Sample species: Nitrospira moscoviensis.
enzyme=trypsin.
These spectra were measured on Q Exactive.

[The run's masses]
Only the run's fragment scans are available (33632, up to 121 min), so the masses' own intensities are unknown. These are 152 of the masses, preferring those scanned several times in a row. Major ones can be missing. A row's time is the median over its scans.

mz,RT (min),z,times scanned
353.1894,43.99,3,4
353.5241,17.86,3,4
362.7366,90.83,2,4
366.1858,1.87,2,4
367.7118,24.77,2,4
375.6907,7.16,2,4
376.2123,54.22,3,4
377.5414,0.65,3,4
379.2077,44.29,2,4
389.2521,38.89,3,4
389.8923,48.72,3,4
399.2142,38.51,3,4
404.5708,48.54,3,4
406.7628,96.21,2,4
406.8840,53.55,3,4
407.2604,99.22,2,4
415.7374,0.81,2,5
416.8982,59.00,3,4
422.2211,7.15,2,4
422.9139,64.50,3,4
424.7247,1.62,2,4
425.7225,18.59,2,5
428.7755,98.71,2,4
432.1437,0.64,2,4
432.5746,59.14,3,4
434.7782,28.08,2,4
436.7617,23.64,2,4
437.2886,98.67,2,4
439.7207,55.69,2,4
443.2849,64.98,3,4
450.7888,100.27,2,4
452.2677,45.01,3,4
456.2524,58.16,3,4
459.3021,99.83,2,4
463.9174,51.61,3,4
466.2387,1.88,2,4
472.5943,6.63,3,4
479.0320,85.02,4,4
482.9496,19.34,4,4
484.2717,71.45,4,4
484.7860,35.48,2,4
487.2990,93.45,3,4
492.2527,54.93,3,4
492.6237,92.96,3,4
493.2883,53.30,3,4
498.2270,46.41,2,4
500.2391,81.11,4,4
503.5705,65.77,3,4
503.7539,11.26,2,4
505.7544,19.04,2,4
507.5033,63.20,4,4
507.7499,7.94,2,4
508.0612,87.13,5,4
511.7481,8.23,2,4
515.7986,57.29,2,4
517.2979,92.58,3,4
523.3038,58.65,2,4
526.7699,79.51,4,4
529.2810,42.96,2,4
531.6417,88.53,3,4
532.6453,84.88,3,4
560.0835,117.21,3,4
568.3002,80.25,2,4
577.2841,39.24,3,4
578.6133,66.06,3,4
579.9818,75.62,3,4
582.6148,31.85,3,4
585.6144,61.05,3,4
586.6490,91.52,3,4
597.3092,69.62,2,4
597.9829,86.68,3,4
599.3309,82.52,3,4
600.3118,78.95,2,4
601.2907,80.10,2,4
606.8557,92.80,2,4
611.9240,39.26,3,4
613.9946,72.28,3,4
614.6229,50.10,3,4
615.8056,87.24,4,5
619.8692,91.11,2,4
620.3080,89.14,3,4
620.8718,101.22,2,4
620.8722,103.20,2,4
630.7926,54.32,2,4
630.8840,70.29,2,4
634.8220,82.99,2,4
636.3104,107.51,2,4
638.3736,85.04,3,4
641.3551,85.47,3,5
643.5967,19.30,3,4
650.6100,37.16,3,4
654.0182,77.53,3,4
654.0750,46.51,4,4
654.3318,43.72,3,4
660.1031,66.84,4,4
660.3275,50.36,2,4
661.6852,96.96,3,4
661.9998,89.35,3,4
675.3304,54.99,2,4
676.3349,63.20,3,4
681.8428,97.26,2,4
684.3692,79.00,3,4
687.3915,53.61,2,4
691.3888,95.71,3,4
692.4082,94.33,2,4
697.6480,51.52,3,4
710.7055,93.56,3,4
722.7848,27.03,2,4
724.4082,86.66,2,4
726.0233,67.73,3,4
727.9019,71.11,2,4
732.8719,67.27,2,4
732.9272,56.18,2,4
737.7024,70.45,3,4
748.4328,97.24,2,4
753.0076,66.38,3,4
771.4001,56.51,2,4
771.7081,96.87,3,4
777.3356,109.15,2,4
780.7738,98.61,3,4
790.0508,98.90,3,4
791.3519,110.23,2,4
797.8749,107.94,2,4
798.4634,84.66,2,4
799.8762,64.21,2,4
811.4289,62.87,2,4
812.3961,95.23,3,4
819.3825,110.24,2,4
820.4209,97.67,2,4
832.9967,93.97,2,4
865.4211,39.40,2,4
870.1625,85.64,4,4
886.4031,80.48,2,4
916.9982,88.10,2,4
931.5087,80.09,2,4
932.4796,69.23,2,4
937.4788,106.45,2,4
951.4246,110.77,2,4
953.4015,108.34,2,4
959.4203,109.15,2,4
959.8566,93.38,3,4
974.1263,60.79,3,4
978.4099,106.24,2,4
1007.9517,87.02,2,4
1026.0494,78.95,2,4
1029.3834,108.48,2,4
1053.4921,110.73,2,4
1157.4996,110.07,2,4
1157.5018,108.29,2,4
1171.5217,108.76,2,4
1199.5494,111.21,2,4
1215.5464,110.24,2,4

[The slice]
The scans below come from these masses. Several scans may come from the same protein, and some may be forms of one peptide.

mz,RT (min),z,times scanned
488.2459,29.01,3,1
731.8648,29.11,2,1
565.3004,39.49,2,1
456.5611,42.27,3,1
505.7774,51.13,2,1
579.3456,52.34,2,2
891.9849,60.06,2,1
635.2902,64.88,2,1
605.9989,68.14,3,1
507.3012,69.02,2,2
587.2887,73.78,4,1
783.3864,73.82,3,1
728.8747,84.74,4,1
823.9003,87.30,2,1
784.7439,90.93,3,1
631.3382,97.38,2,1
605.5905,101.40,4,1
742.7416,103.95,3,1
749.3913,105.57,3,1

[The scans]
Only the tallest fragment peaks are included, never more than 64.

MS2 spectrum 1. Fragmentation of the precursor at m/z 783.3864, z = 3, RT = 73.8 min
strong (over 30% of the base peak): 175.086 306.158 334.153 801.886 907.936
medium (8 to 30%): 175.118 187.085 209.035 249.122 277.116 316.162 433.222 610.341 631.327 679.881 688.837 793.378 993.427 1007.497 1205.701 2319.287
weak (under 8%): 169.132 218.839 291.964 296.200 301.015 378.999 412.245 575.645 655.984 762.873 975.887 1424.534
Candidate sequences:
- FWVVPDPEDRPWPDQAHVR as its M+2 isotope: 99%
Protein: Putative Efflux transporter, membrane fusion protein (NITMOv2_4292, A0A0K2GIH5)
Peak identities: y_1 = 175.118; y_5 = 610.341; y_10²⁺ = 631.327; y_11²⁺ = 688.837; y_13²⁺ = 801.886; y_15²⁺ = 907.936; b_2 = 334.153; b_3 = 433.222; b_12²⁺ = 762.873; y_13-NH3²⁺ = 793.378; a_2 = 306.158

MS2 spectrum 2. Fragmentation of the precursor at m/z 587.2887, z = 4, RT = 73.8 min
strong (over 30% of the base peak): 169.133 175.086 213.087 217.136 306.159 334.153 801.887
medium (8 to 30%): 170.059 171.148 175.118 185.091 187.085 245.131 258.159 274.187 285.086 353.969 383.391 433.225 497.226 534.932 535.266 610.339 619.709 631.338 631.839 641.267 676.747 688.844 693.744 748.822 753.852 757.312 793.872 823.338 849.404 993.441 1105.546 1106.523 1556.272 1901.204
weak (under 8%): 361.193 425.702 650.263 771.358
Candidate sequences:
- FWVVPDPEDRPWPDQAHVR: 99%
Protein: Putative Efflux transporter, membrane fusion protein (NITMOv2_4292, A0A0K2GIH5)
Peak identities: y_1 = 175.118; y_2 = 274.187; y_5 = 610.339; y_9 = 1105.546; y_10²⁺ = 631.338; y_11²⁺ = 688.844; y_13²⁺ = 801.887; y_13³⁺ = 534.932; b_2 = 334.153; b_3 = 433.225; b_12-H2O²⁺ = 753.852; a_2 = 306.159; y_13³⁺+i = 535.266

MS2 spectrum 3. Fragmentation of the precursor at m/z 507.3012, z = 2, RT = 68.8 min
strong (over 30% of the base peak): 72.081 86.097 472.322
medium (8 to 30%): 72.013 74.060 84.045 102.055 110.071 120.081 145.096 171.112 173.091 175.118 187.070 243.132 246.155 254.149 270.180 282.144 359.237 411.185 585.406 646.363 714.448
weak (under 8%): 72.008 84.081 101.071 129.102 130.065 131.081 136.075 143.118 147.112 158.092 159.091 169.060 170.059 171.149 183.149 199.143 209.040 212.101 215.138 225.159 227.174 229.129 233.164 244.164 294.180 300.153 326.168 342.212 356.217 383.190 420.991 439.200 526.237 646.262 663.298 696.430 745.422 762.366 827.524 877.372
Candidate sequences:
- EGLELLLAR: 99%
Protein: HTH tetR-type domain-containing protein (NITMOv2_3878, A0A0K2GH27)
Peak identities: y_1 = 175.118; y_2 = 246.155; y_3 = 359.237; y_4 = 472.322; y_5 = 585.406; y_6 = 714.448; y_7 = 827.524; b_2 = 187.070; b_3 = 300.153; y_1-NH3 = 158.092; y_2-NH3 = 229.129; y_3-NH3 = 342.212; y_6-H2O = 696.430; b_2-H2O = 169.060; b_3-H2O = 282.144; b_4-H2O = 411.185; a_1 = 102.055; internal GL-CO = 143.118; internal GL = 171.112; internal LE-CO = 215.138; internal LL = 227.174; internal LE = 243.132; internal LEL = 356.217; imm E-H2O = 84.045; imm L/I = 86.097

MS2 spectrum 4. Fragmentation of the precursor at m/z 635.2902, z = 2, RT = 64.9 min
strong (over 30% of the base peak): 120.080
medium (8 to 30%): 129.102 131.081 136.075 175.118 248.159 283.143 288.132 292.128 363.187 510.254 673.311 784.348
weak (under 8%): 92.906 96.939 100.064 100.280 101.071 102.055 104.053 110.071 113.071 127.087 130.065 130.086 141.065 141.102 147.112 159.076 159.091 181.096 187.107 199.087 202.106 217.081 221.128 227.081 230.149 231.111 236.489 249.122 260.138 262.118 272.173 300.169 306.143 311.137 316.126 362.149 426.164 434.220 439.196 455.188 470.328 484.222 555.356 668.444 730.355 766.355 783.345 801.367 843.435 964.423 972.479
Candidate sequences:
- GTFYQYFDTK: 99%
Protein: HTH tetR-type domain-containing protein (NITMOv2_3878, A0A0K2GH27)
Peak identities: y_1 = 147.112; y_2 = 248.159; y_3 = 363.187; y_4 = 510.254; y_5 = 673.311; y_6 = 801.367; y_7 = 964.423; b_2 = 159.076; b_3 = 306.143; y_1-H2O = 129.102; y_1-NH3 = 130.086; y_2-H2O = 230.149; y_6-NH3 = 784.348; b_2-H2O = 141.065; b_3-H2O = 288.132; a_2 = 131.081; internal DT = 217.081; internal TF-CO = 221.128; internal TF-H2O = 231.111; internal TF = 249.122; internal FY-CO = 283.143; internal YQ = 292.128; internal FY = 311.137; internal YFD = 426.164; internal FYQ = 439.196; internal YQY = 455.188; imm Q = 101.071; imm F = 120.080; imm Y = 136.075

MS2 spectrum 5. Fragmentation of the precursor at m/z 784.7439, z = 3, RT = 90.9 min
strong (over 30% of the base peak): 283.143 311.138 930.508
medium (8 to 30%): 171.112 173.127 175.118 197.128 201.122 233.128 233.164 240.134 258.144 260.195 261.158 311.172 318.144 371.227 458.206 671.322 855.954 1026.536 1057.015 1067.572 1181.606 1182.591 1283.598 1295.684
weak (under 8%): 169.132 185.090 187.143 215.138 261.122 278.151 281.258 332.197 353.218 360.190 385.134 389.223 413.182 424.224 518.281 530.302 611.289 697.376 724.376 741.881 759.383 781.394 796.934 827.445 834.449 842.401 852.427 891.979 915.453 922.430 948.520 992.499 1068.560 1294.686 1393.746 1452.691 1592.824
Candidate sequences:
- FYFLAGPYVLNHPTTIEEIK: 99%
Protein: Glycosyltransferase 2-like domain-containing protein (NITMOv2_3499, A0A0K2GG19)
Peak identities: y_2 = 260.195; y_4 = 518.281; y_8 = 930.508; y_9 = 1067.572; y_10 = 1181.606; y_11 = 1294.686; y_12 = 1393.746; y_12²⁺ = 697.376; y_14²⁺ = 827.445; y_15²⁺ = 855.954; b_2 = 311.138; b_3 = 458.206; y_3-H2O = 371.227; b_15-H2O²⁺ = 852.427; a_2 = 283.143; internal TI-CO = 187.143; internal TI-H2O = 197.128; internal TI = 215.138; internal PY-CO = 233.128; internal FL-CO = 233.164; internal PY = 261.122; internal FL = 261.158; internal GPY = 318.144; internal FLA = 332.197; internal PYV = 360.190; internal YFL = 424.224; internal PTTIEE = 671.322; internal PYVLNH = 724.376; y_11+i = 1295.684

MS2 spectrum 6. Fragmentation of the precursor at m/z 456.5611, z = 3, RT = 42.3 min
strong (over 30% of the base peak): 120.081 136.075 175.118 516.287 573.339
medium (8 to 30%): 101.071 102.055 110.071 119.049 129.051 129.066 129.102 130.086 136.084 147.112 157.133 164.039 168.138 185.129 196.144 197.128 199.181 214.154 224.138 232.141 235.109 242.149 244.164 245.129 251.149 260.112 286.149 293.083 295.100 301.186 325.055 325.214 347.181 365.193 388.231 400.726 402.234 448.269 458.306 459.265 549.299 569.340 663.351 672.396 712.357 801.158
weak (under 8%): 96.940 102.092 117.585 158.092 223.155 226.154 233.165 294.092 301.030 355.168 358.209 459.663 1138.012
Candidate sequences:
- HINYQYFTGPK: 99%
Protein: Glycosyltransferase 2-like domain-containing protein (NITMOv2_3499, A0A0K2GG19)
Peak identities: y_1 = 147.112; y_2 = 244.164; y_3 = 301.186; y_4 = 402.234; y_5 = 549.299; y_6 = 712.357; b_2 = 251.149; b_3 = 365.193; y_1-H2O = 129.102; y_1-NH3 = 130.086; y_2-H2O = 226.154; b_3-H2O = 347.181; a_2 = 223.155; imm Q = 101.071; imm H = 110.071; imm F = 120.081; imm Y = 136.075

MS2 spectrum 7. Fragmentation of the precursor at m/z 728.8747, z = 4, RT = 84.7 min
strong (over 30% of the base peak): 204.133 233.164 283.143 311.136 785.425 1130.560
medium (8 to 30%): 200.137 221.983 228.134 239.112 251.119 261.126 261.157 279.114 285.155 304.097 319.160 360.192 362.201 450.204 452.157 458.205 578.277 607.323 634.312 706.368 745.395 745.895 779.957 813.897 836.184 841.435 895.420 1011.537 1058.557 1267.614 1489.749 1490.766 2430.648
Candidate sequences:
- FYFLAGPYVLNHPTTIEEIKSETNK as its M+1 isotope: 90%
Protein: Glycosyltransferase 2-like domain-containing protein (NITMOv2_3499, A0A0K2GG19)
Peak identities: y_2 = 261.157; y_3 = 362.201; y_5 = 578.277; y_6 = 706.368; y_13 = 1489.749; y_13²⁺ = 745.395; y_18²⁺ = 1058.557; b_2 = 311.136; b_3 = 458.205; a_2 = 283.143; internal PYV = 360.192; internal NHPT = 450.204; y_13²⁺+i = 745.895

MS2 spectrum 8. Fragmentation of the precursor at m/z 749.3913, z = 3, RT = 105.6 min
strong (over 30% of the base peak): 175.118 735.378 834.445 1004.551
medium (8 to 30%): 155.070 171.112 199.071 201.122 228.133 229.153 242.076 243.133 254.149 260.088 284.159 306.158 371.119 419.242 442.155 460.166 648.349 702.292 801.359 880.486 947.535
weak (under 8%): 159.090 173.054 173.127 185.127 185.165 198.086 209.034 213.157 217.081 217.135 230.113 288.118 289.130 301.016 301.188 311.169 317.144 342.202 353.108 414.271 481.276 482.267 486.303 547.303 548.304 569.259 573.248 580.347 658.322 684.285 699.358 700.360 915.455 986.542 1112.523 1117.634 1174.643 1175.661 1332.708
Candidate sequences:
- DGSEALEVLGTGIGLVSTQIMR: 99%
Protein: Glycosyltransferase 2-like domain-containing protein (NITMOv2_3499, A0A0K2GG19)
Peak identities: y_1 = 175.118; y_2 = 306.158; y_3 = 419.242; y_4 = 547.303; y_5 = 648.349; y_6 = 735.378; y_7 = 834.445; y_8 = 947.535; y_9 = 1004.551; y_10 = 1117.634; y_11 = 1174.643; y_13 = 1332.708; b_2 = 173.054; b_3 = 260.088; b_5 = 460.166; b_6 = 573.248; b_7 = 702.292; b_8 = 801.359; y_2-NH3 = 289.130; y_9-H2O = 986.542; b_3-H2O = 242.076; b_4-H2O = 371.119; b_5-H2O = 442.155; b_7-H2O = 684.285; internal LG = 171.112; internal AL = 185.127; internal VL-CO = 185.165; internal SE-H2O = 199.071; internal VL = 213.157; internal SE = 217.081; internal GIG = 228.133; internal TQ = 230.113; internal LE = 243.133; internal SEA = 288.118; internal STQ = 317.144; internal LEV = 342.202

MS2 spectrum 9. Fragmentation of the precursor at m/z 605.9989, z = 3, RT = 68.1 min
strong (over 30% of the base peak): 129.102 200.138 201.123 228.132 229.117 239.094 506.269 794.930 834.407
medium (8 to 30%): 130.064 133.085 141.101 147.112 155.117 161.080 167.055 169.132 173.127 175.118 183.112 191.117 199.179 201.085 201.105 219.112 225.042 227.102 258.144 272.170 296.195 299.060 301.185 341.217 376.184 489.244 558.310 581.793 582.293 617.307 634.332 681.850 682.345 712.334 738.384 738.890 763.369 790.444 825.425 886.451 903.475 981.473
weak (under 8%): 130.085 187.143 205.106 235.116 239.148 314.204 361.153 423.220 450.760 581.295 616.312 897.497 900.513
Candidate sequences:
- NIILSIC(+57.02)VPTYNRPR: 99%
Protein: Glycosyltransferase 2-like domain-containing protein (NITMOv2_3499, A0A0K2GG19)
Peak identities: y_1 = 175.118; y_2 = 272.170; y_7 = 903.475; y_9²⁺ = 581.793; y_11²⁺ = 681.850; y_12²⁺ = 738.384; y_13²⁺ = 794.930; b_2 = 228.132; b_3 = 341.217; y_7-NH3 = 886.451; a_2 = 200.138; internal ILS-H2O = 296.195; internal ILS = 314.204; internal SIC(+57.02) = 361.153; y_9²⁺+i = 582.293; y_12²⁺+i = 738.890
Likely interfering peptide: DLFAEQPFSR/2 at m/z 605.30, with b_2 = 229.117; b_3 = 376.184; y_4 = 506.269; y_5 = 634.332; y_6 = 763.369; y_7 = 834.407; y_8 = 981.473

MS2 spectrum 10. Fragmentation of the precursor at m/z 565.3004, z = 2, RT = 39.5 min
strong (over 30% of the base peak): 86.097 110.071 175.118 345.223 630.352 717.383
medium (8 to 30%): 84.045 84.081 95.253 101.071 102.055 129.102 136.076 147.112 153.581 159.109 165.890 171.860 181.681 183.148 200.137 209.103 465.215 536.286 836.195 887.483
Candidate sequences:
- QNGLSGLDVAR: 99%
Protein: Glycosyltransferase 2-like domain-containing protein (NITMOv2_3499, A0A0K2GG19)
Peak identities: y_1 = 175.118; y_3 = 345.223; y_6 = 630.352; y_7 = 717.383; y_9 = 887.483; a_1 = 101.071; imm Q-NH3 = 84.045; imm L/I = 86.097

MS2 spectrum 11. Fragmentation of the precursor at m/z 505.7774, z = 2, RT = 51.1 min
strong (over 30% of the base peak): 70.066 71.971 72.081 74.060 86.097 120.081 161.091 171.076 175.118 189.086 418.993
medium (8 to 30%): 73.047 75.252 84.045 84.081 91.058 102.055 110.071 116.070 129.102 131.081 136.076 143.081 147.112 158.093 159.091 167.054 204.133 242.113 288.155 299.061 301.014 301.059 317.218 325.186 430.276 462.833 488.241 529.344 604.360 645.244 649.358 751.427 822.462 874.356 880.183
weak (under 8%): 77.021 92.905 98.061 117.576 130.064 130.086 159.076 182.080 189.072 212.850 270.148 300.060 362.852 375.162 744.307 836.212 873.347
Candidate sequences:
- TSAFSSLIGK: 99%
Protein: Putative peptidase (tldD, A0A0K2GAC9)
Peak identities: y_1 = 147.112; y_2 = 204.133; y_3 = 317.218; y_6 = 604.360; y_7 = 751.427; y_8 = 822.462; b_2 = 189.086; y_1-H2O = 129.102; y_1-NH3 = 130.086; b_2-H2O = 171.076; b_3-H2O = 242.113; a_1 = 74.060; a_2 = 161.091; internal SSL = 288.155; imm K-NH3 = 84.081; imm L/I = 86.097; imm F = 120.081

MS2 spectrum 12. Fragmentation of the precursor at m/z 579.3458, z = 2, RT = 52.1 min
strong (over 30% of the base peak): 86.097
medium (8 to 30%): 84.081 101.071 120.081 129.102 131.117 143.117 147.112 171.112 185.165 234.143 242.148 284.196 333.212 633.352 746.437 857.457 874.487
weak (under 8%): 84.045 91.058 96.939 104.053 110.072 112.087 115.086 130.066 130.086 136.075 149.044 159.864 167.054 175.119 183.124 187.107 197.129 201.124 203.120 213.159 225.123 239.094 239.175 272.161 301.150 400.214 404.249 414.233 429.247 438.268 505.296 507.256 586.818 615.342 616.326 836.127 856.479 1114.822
Candidate sequences:
- GLLQLQTAVSK: 99%
Protein: HTH tetR-type domain-containing protein (NITMOv2_3878, A0A0K2GH27)
Peak identities: y_1 = 147.112; y_2 = 234.143; y_3 = 333.212; y_4 = 404.249; y_5 = 505.296; y_6 = 633.352; y_7 = 746.437; y_8 = 874.487; b_2 = 171.112; b_3 = 284.196; y_1-H2O = 129.102; y_1-NH3 = 130.086; y_6-H2O = 615.342; y_6-NH3 = 616.326; y_8-H2O = 856.479; a_2 = 143.117; internal VS = 187.107; internal LQ = 242.148; internal TAV = 272.161; internal QTA = 301.150; internal LQTA = 414.233; imm Q-NH3 = 84.045; imm K-NH3 = 84.081; imm L/I = 86.097; imm Q = 101.071

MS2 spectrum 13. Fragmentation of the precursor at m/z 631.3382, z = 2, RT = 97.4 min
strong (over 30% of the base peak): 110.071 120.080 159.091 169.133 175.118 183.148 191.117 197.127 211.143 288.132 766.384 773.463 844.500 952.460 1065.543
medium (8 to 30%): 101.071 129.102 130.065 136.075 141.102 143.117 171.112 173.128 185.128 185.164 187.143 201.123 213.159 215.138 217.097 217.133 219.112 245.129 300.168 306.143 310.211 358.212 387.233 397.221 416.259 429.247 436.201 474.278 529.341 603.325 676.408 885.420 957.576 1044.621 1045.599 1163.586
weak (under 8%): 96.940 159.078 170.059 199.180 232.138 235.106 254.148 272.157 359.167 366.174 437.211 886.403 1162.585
Candidate sequences:
- VPLWYELWR: 99%
Protein: Putative Efflux transporter, membrane fusion protein (NITMOv2_4292, A0A0K2GIH5)
Peak identities: y_1 = 175.118; y_3 = 474.278; y_4 = 603.325; y_5 = 766.384; y_6 = 952.460; y_7 = 1065.543; y_8 = 1162.585; b_2 = 197.127; b_3 = 310.211; a_2 = 169.133; internal PLW = 397.221; imm Y = 136.075; imm W = 159.091

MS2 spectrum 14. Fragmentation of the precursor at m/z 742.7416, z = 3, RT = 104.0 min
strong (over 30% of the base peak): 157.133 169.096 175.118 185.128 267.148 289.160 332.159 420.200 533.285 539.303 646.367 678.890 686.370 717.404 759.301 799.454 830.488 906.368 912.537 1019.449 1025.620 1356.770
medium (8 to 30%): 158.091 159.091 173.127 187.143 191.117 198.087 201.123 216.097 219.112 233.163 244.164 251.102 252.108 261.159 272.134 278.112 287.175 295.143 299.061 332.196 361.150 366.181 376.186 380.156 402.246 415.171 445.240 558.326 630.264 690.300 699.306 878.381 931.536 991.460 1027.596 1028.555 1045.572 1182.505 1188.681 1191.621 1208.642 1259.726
Candidate sequences:
- LAFFLDYPAYLLLFHQVR: 99%
Protein: HTH tetR-type domain-containing protein (NITMOv2_3878, A0A0K2GH27)
Peak identities: y_1 = 175.118; y_3 = 402.246; y_4 = 539.303; y_5 = 686.370; y_6 = 799.454; y_7 = 912.537; y_8 = 1025.620; y_9 = 1188.681; y_10 = 1259.726; y_11 = 1356.770; y_11²⁺ = 678.890; b_2 = 185.128; b_3 = 332.196; y_1-NH3 = 158.091; a_2 = 157.133; internal YPA = 332.159; internal AFF = 366.181; internal FLD = 376.186; internal PAYL = 445.240; internal PAYLL = 558.326
Likely interfering peptide: HNYSQEFLYNTLAILMGGR/3 at m/z 743.04, with b_2 = 252.108; y_3 = 289.160; b_3 = 415.171; y_4 = 420.200; y_5 = 533.285; b_5 = 630.264; y_6 = 646.367; y_7 = 717.404; b_6 = 759.301; y_8 = 830.488; b_7 = 906.368; y_9 = 931.536; b_8 = 1019.449; y_10 = 1045.572; y_11 = 1208.642

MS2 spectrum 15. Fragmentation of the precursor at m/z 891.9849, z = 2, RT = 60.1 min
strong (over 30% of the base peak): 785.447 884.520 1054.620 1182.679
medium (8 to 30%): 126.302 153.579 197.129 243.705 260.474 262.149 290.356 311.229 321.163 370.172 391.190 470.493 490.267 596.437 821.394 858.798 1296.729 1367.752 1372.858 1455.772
Candidate sequences:
- AAVSSANGAGLVPVVVESR: 99%
Protein: HTH tetR-type domain-containing protein (NITMOv2_3878, A0A0K2GH27)
Peak identities: y_2 = 262.149; y_3 = 391.190; y_4 = 490.267; y_7 = 785.447; y_8 = 884.520; y_10 = 1054.620; y_12 = 1182.679; y_13 = 1296.729; y_14 = 1367.752; internal VP = 197.129

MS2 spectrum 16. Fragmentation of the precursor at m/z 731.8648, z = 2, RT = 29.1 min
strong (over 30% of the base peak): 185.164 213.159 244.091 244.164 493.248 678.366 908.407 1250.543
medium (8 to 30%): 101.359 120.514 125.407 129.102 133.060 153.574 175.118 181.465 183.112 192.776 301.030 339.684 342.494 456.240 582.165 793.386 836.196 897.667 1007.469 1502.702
Candidate sequences:
- VIDQVDDGKGNFR: 99%
Protein: Putative Efflux transporter, membrane fusion protein (NITMOv2_4292, A0A0K2GIH5)
Peak identities: y_1 = 175.118; y_4 = 493.248; y_6 = 678.366; y_6²⁺ = 339.684; y_7 = 793.386; y_8 = 908.407; y_9 = 1007.469; y_11 = 1250.543; b_2 = 213.159; b_4 = 456.240; a_2 = 185.164; internal DQ = 244.091

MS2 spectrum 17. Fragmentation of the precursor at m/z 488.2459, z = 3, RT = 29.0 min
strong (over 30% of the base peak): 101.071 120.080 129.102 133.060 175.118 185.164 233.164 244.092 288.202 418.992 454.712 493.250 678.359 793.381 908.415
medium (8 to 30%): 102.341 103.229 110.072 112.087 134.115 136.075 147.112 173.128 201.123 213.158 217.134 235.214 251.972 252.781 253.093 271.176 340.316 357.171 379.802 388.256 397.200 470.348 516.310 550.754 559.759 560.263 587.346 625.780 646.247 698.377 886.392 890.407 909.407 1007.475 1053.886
Same neutral mass as scan 16, in a different charge state and at about the same time. Recurring here: scan 16's b_2, y_1, y_4, y_6, y_7, y_8 and y_9.
Candidate sequences:
- VIDQVDDGKGNFR: 99%
Protein: Putative Efflux transporter, membrane fusion protein (NITMOv2_4292, A0A0K2GIH5)
Peak identities: y_1 = 175.118; y_4 = 493.250; y_6 = 678.359; y_7 = 793.381; y_7²⁺ = 397.200; y_8 = 908.415; y_8²⁺ = 454.712; y_9 = 1007.475; y_11²⁺ = 625.780; b_2 = 213.158; y_8-H2O = 890.407; y_10-NH3²⁺ = 559.759; a_2 = 185.164; internal IDQ = 357.171; imm Q = 101.071; imm R-NH3 = 112.087; imm F = 120.080; y_10-NH3²⁺+i = 560.263

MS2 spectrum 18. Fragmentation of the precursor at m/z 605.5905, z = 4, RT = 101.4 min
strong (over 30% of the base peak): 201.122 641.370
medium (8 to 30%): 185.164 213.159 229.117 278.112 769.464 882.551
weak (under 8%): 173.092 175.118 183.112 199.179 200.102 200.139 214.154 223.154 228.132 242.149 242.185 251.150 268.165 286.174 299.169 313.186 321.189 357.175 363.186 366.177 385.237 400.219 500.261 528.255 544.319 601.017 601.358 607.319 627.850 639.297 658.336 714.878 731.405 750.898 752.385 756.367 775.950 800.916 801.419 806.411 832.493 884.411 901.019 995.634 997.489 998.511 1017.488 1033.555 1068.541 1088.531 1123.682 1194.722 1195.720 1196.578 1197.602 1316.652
Candidate sequences:
- DIYNIHLDQLAQLLKPALQGR: 99%
Protein: HTH tetR-type domain-containing protein (NITMOv2_3878, A0A0K2GH27)
Peak identities: y_1 = 175.118; y_5 = 544.319; y_6 = 641.370; y_6²⁺ = 321.189; y_7 = 769.464; y_7²⁺ = 385.237; y_8 = 882.551; y_9 = 995.634; y_10 = 1123.682; y_11 = 1194.722; y_14²⁺ = 775.950; y_15²⁺ = 832.493; y_16²⁺ = 901.019; y_16³⁺ = 601.017; b_2 = 229.117; b_6 = 756.367; a_2 = 201.122; internal AQ = 200.102; internal NI-CO = 200.139; internal QL-CO = 214.154; internal IH-CO = 223.154; internal NI = 228.132; internal QL = 242.149; internal LK = 242.185; internal IH = 251.150; internal YN = 278.112; internal LQG = 299.169; internal QLA = 313.186; internal LDQ = 357.175; internal HLD = 366.177; internal YNIH = 528.255; y_11+i = 1195.720

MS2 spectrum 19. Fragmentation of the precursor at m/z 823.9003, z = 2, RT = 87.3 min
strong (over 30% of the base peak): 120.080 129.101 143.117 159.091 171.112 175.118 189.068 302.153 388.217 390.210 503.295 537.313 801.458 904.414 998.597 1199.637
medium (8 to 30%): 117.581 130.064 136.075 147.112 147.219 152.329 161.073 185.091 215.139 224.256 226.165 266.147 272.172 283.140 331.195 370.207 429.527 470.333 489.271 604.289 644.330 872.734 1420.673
Candidate sequences:
- GMLVGWVGGWDTPSGK: 99%
Protein: Glycosyltransferase 2-like domain-containing protein (NITMOv2_3499, A0A0K2GG19)
Peak identities: y_1 = 147.112; y_4 = 388.217; y_5 = 489.271; y_6 = 604.289; y_9 = 904.414; b_2 = 189.068; b_3 = 302.153; b_6 = 644.330; y_1-H2O = 129.101; y_4-H2O = 370.207; a_2 = 161.073; imm W = 159.091
Likely interfering peptide: AVAGFGNNLANILTGGR/2 at m/z 822.94, with b_2 = 171.112; y_1 = 175.118; y_4 = 390.210; y_5 = 503.295; y_8 = 801.458; y_12 = 1199.637

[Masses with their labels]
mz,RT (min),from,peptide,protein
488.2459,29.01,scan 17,VIDQVDDGKGNFR,"Putative Efflux transporter, membrane fusion protein (A0A0K2GIH5)"
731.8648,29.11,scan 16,VIDQVDDGKGNFR,"Putative Efflux transporter, membrane fusion protein (A0A0K2GIH5)"
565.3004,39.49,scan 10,QNGLSGLDVAR,Glycosyltransferase 2-like domain-containing protein (A0A0K2GG19)
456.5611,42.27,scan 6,HINYQYFTGPK,Glycosyltransferase 2-like domain-containing protein (A0A0K2GG19)
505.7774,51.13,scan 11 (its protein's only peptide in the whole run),TSAFSSLIGK,tldD (rests on one peptide)
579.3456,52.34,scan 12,GLLQLQTAVSK,HTH tetR-type domain-containing protein (A0A0K2GH27)
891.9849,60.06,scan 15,AAVSSANGAGLVPVVVESR,HTH tetR-type domain-containing protein (A0A0K2GH27)
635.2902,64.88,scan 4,GTFYQYFDTK,HTH tetR-type domain-containing protein (A0A0K2GH27)
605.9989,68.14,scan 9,NIILSIC(+57.02)VPTYNRPR,Glycosyltransferase 2-like domain-containing protein (A0A0K2GG19)
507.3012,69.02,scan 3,EGLELLLAR,HTH tetR-type domain-containing protein (A0A0K2GH27)
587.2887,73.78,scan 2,FWVVPDPEDRPWPDQAHVR,"Putative Efflux transporter, membrane fusion protein (A0A0K2GIH5)"
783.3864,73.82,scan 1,FWVVPDPEDRPWPDQAHVR as its M+2 isotope,"Putative Efflux transporter, membrane fusion protein (A0A0K2GIH5)"
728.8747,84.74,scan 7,FYFLAGPYVLNHPTTIEEIKSETNK as its M+1 isotope,Glycosyltransferase 2-like domain-containing protein (A0A0K2GG19)
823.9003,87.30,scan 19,GMLVGWVGGWDTPSGK,Glycosyltransferase 2-like domain-containing protein (A0A0K2GG19)
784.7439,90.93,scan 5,FYFLAGPYVLNHPTTIEEIK,Glycosyltransferase 2-like domain-containing protein (A0A0K2GG19)
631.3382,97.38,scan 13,VPLWYELWR,"Putative Efflux transporter, membrane fusion protein (A0A0K2GIH5)"
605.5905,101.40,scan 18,DIYNIHLDQLAQLLKPALQGR,HTH tetR-type domain-containing protein (A0A0K2GH27)
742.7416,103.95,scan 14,LAFFLDYPAYLLLFHQVR,HTH tetR-type domain-containing protein (A0A0K2GH27)
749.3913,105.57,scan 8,DGSEALEVLGTGIGLVSTQIMR,Glycosyltransferase 2-like domain-containing protein (A0A0K2GG19)

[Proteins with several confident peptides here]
- Scans 1, 2, 13, 16 and 17: 3 peptides of Putative Efflux transporter, membrane fusion protein (NITMOv2_4292, A0A0K2GIH5). These scans cover residues 396-427 and 441-449 of its 478 residues.
- Scans 3, 4, 12, 14, 15 and 18: 6 peptides of HTH tetR-type domain-containing protein (NITMOv2_3878, A0A0K2GH27). These scans cover residues 55-64, 74-82, 85-132 and 136-156 of its 209 residues.
- Scans 5, 6, 7, 8, 9, 10 and 19: 7 peptides of Glycosyltransferase 2-like domain-containing protein (NITMOv2_3499, A0A0K2GG19). These scans cover residues 7-21, 63-73, 146-167, 169-179, 203-227 and 273-288 of its 338 residues.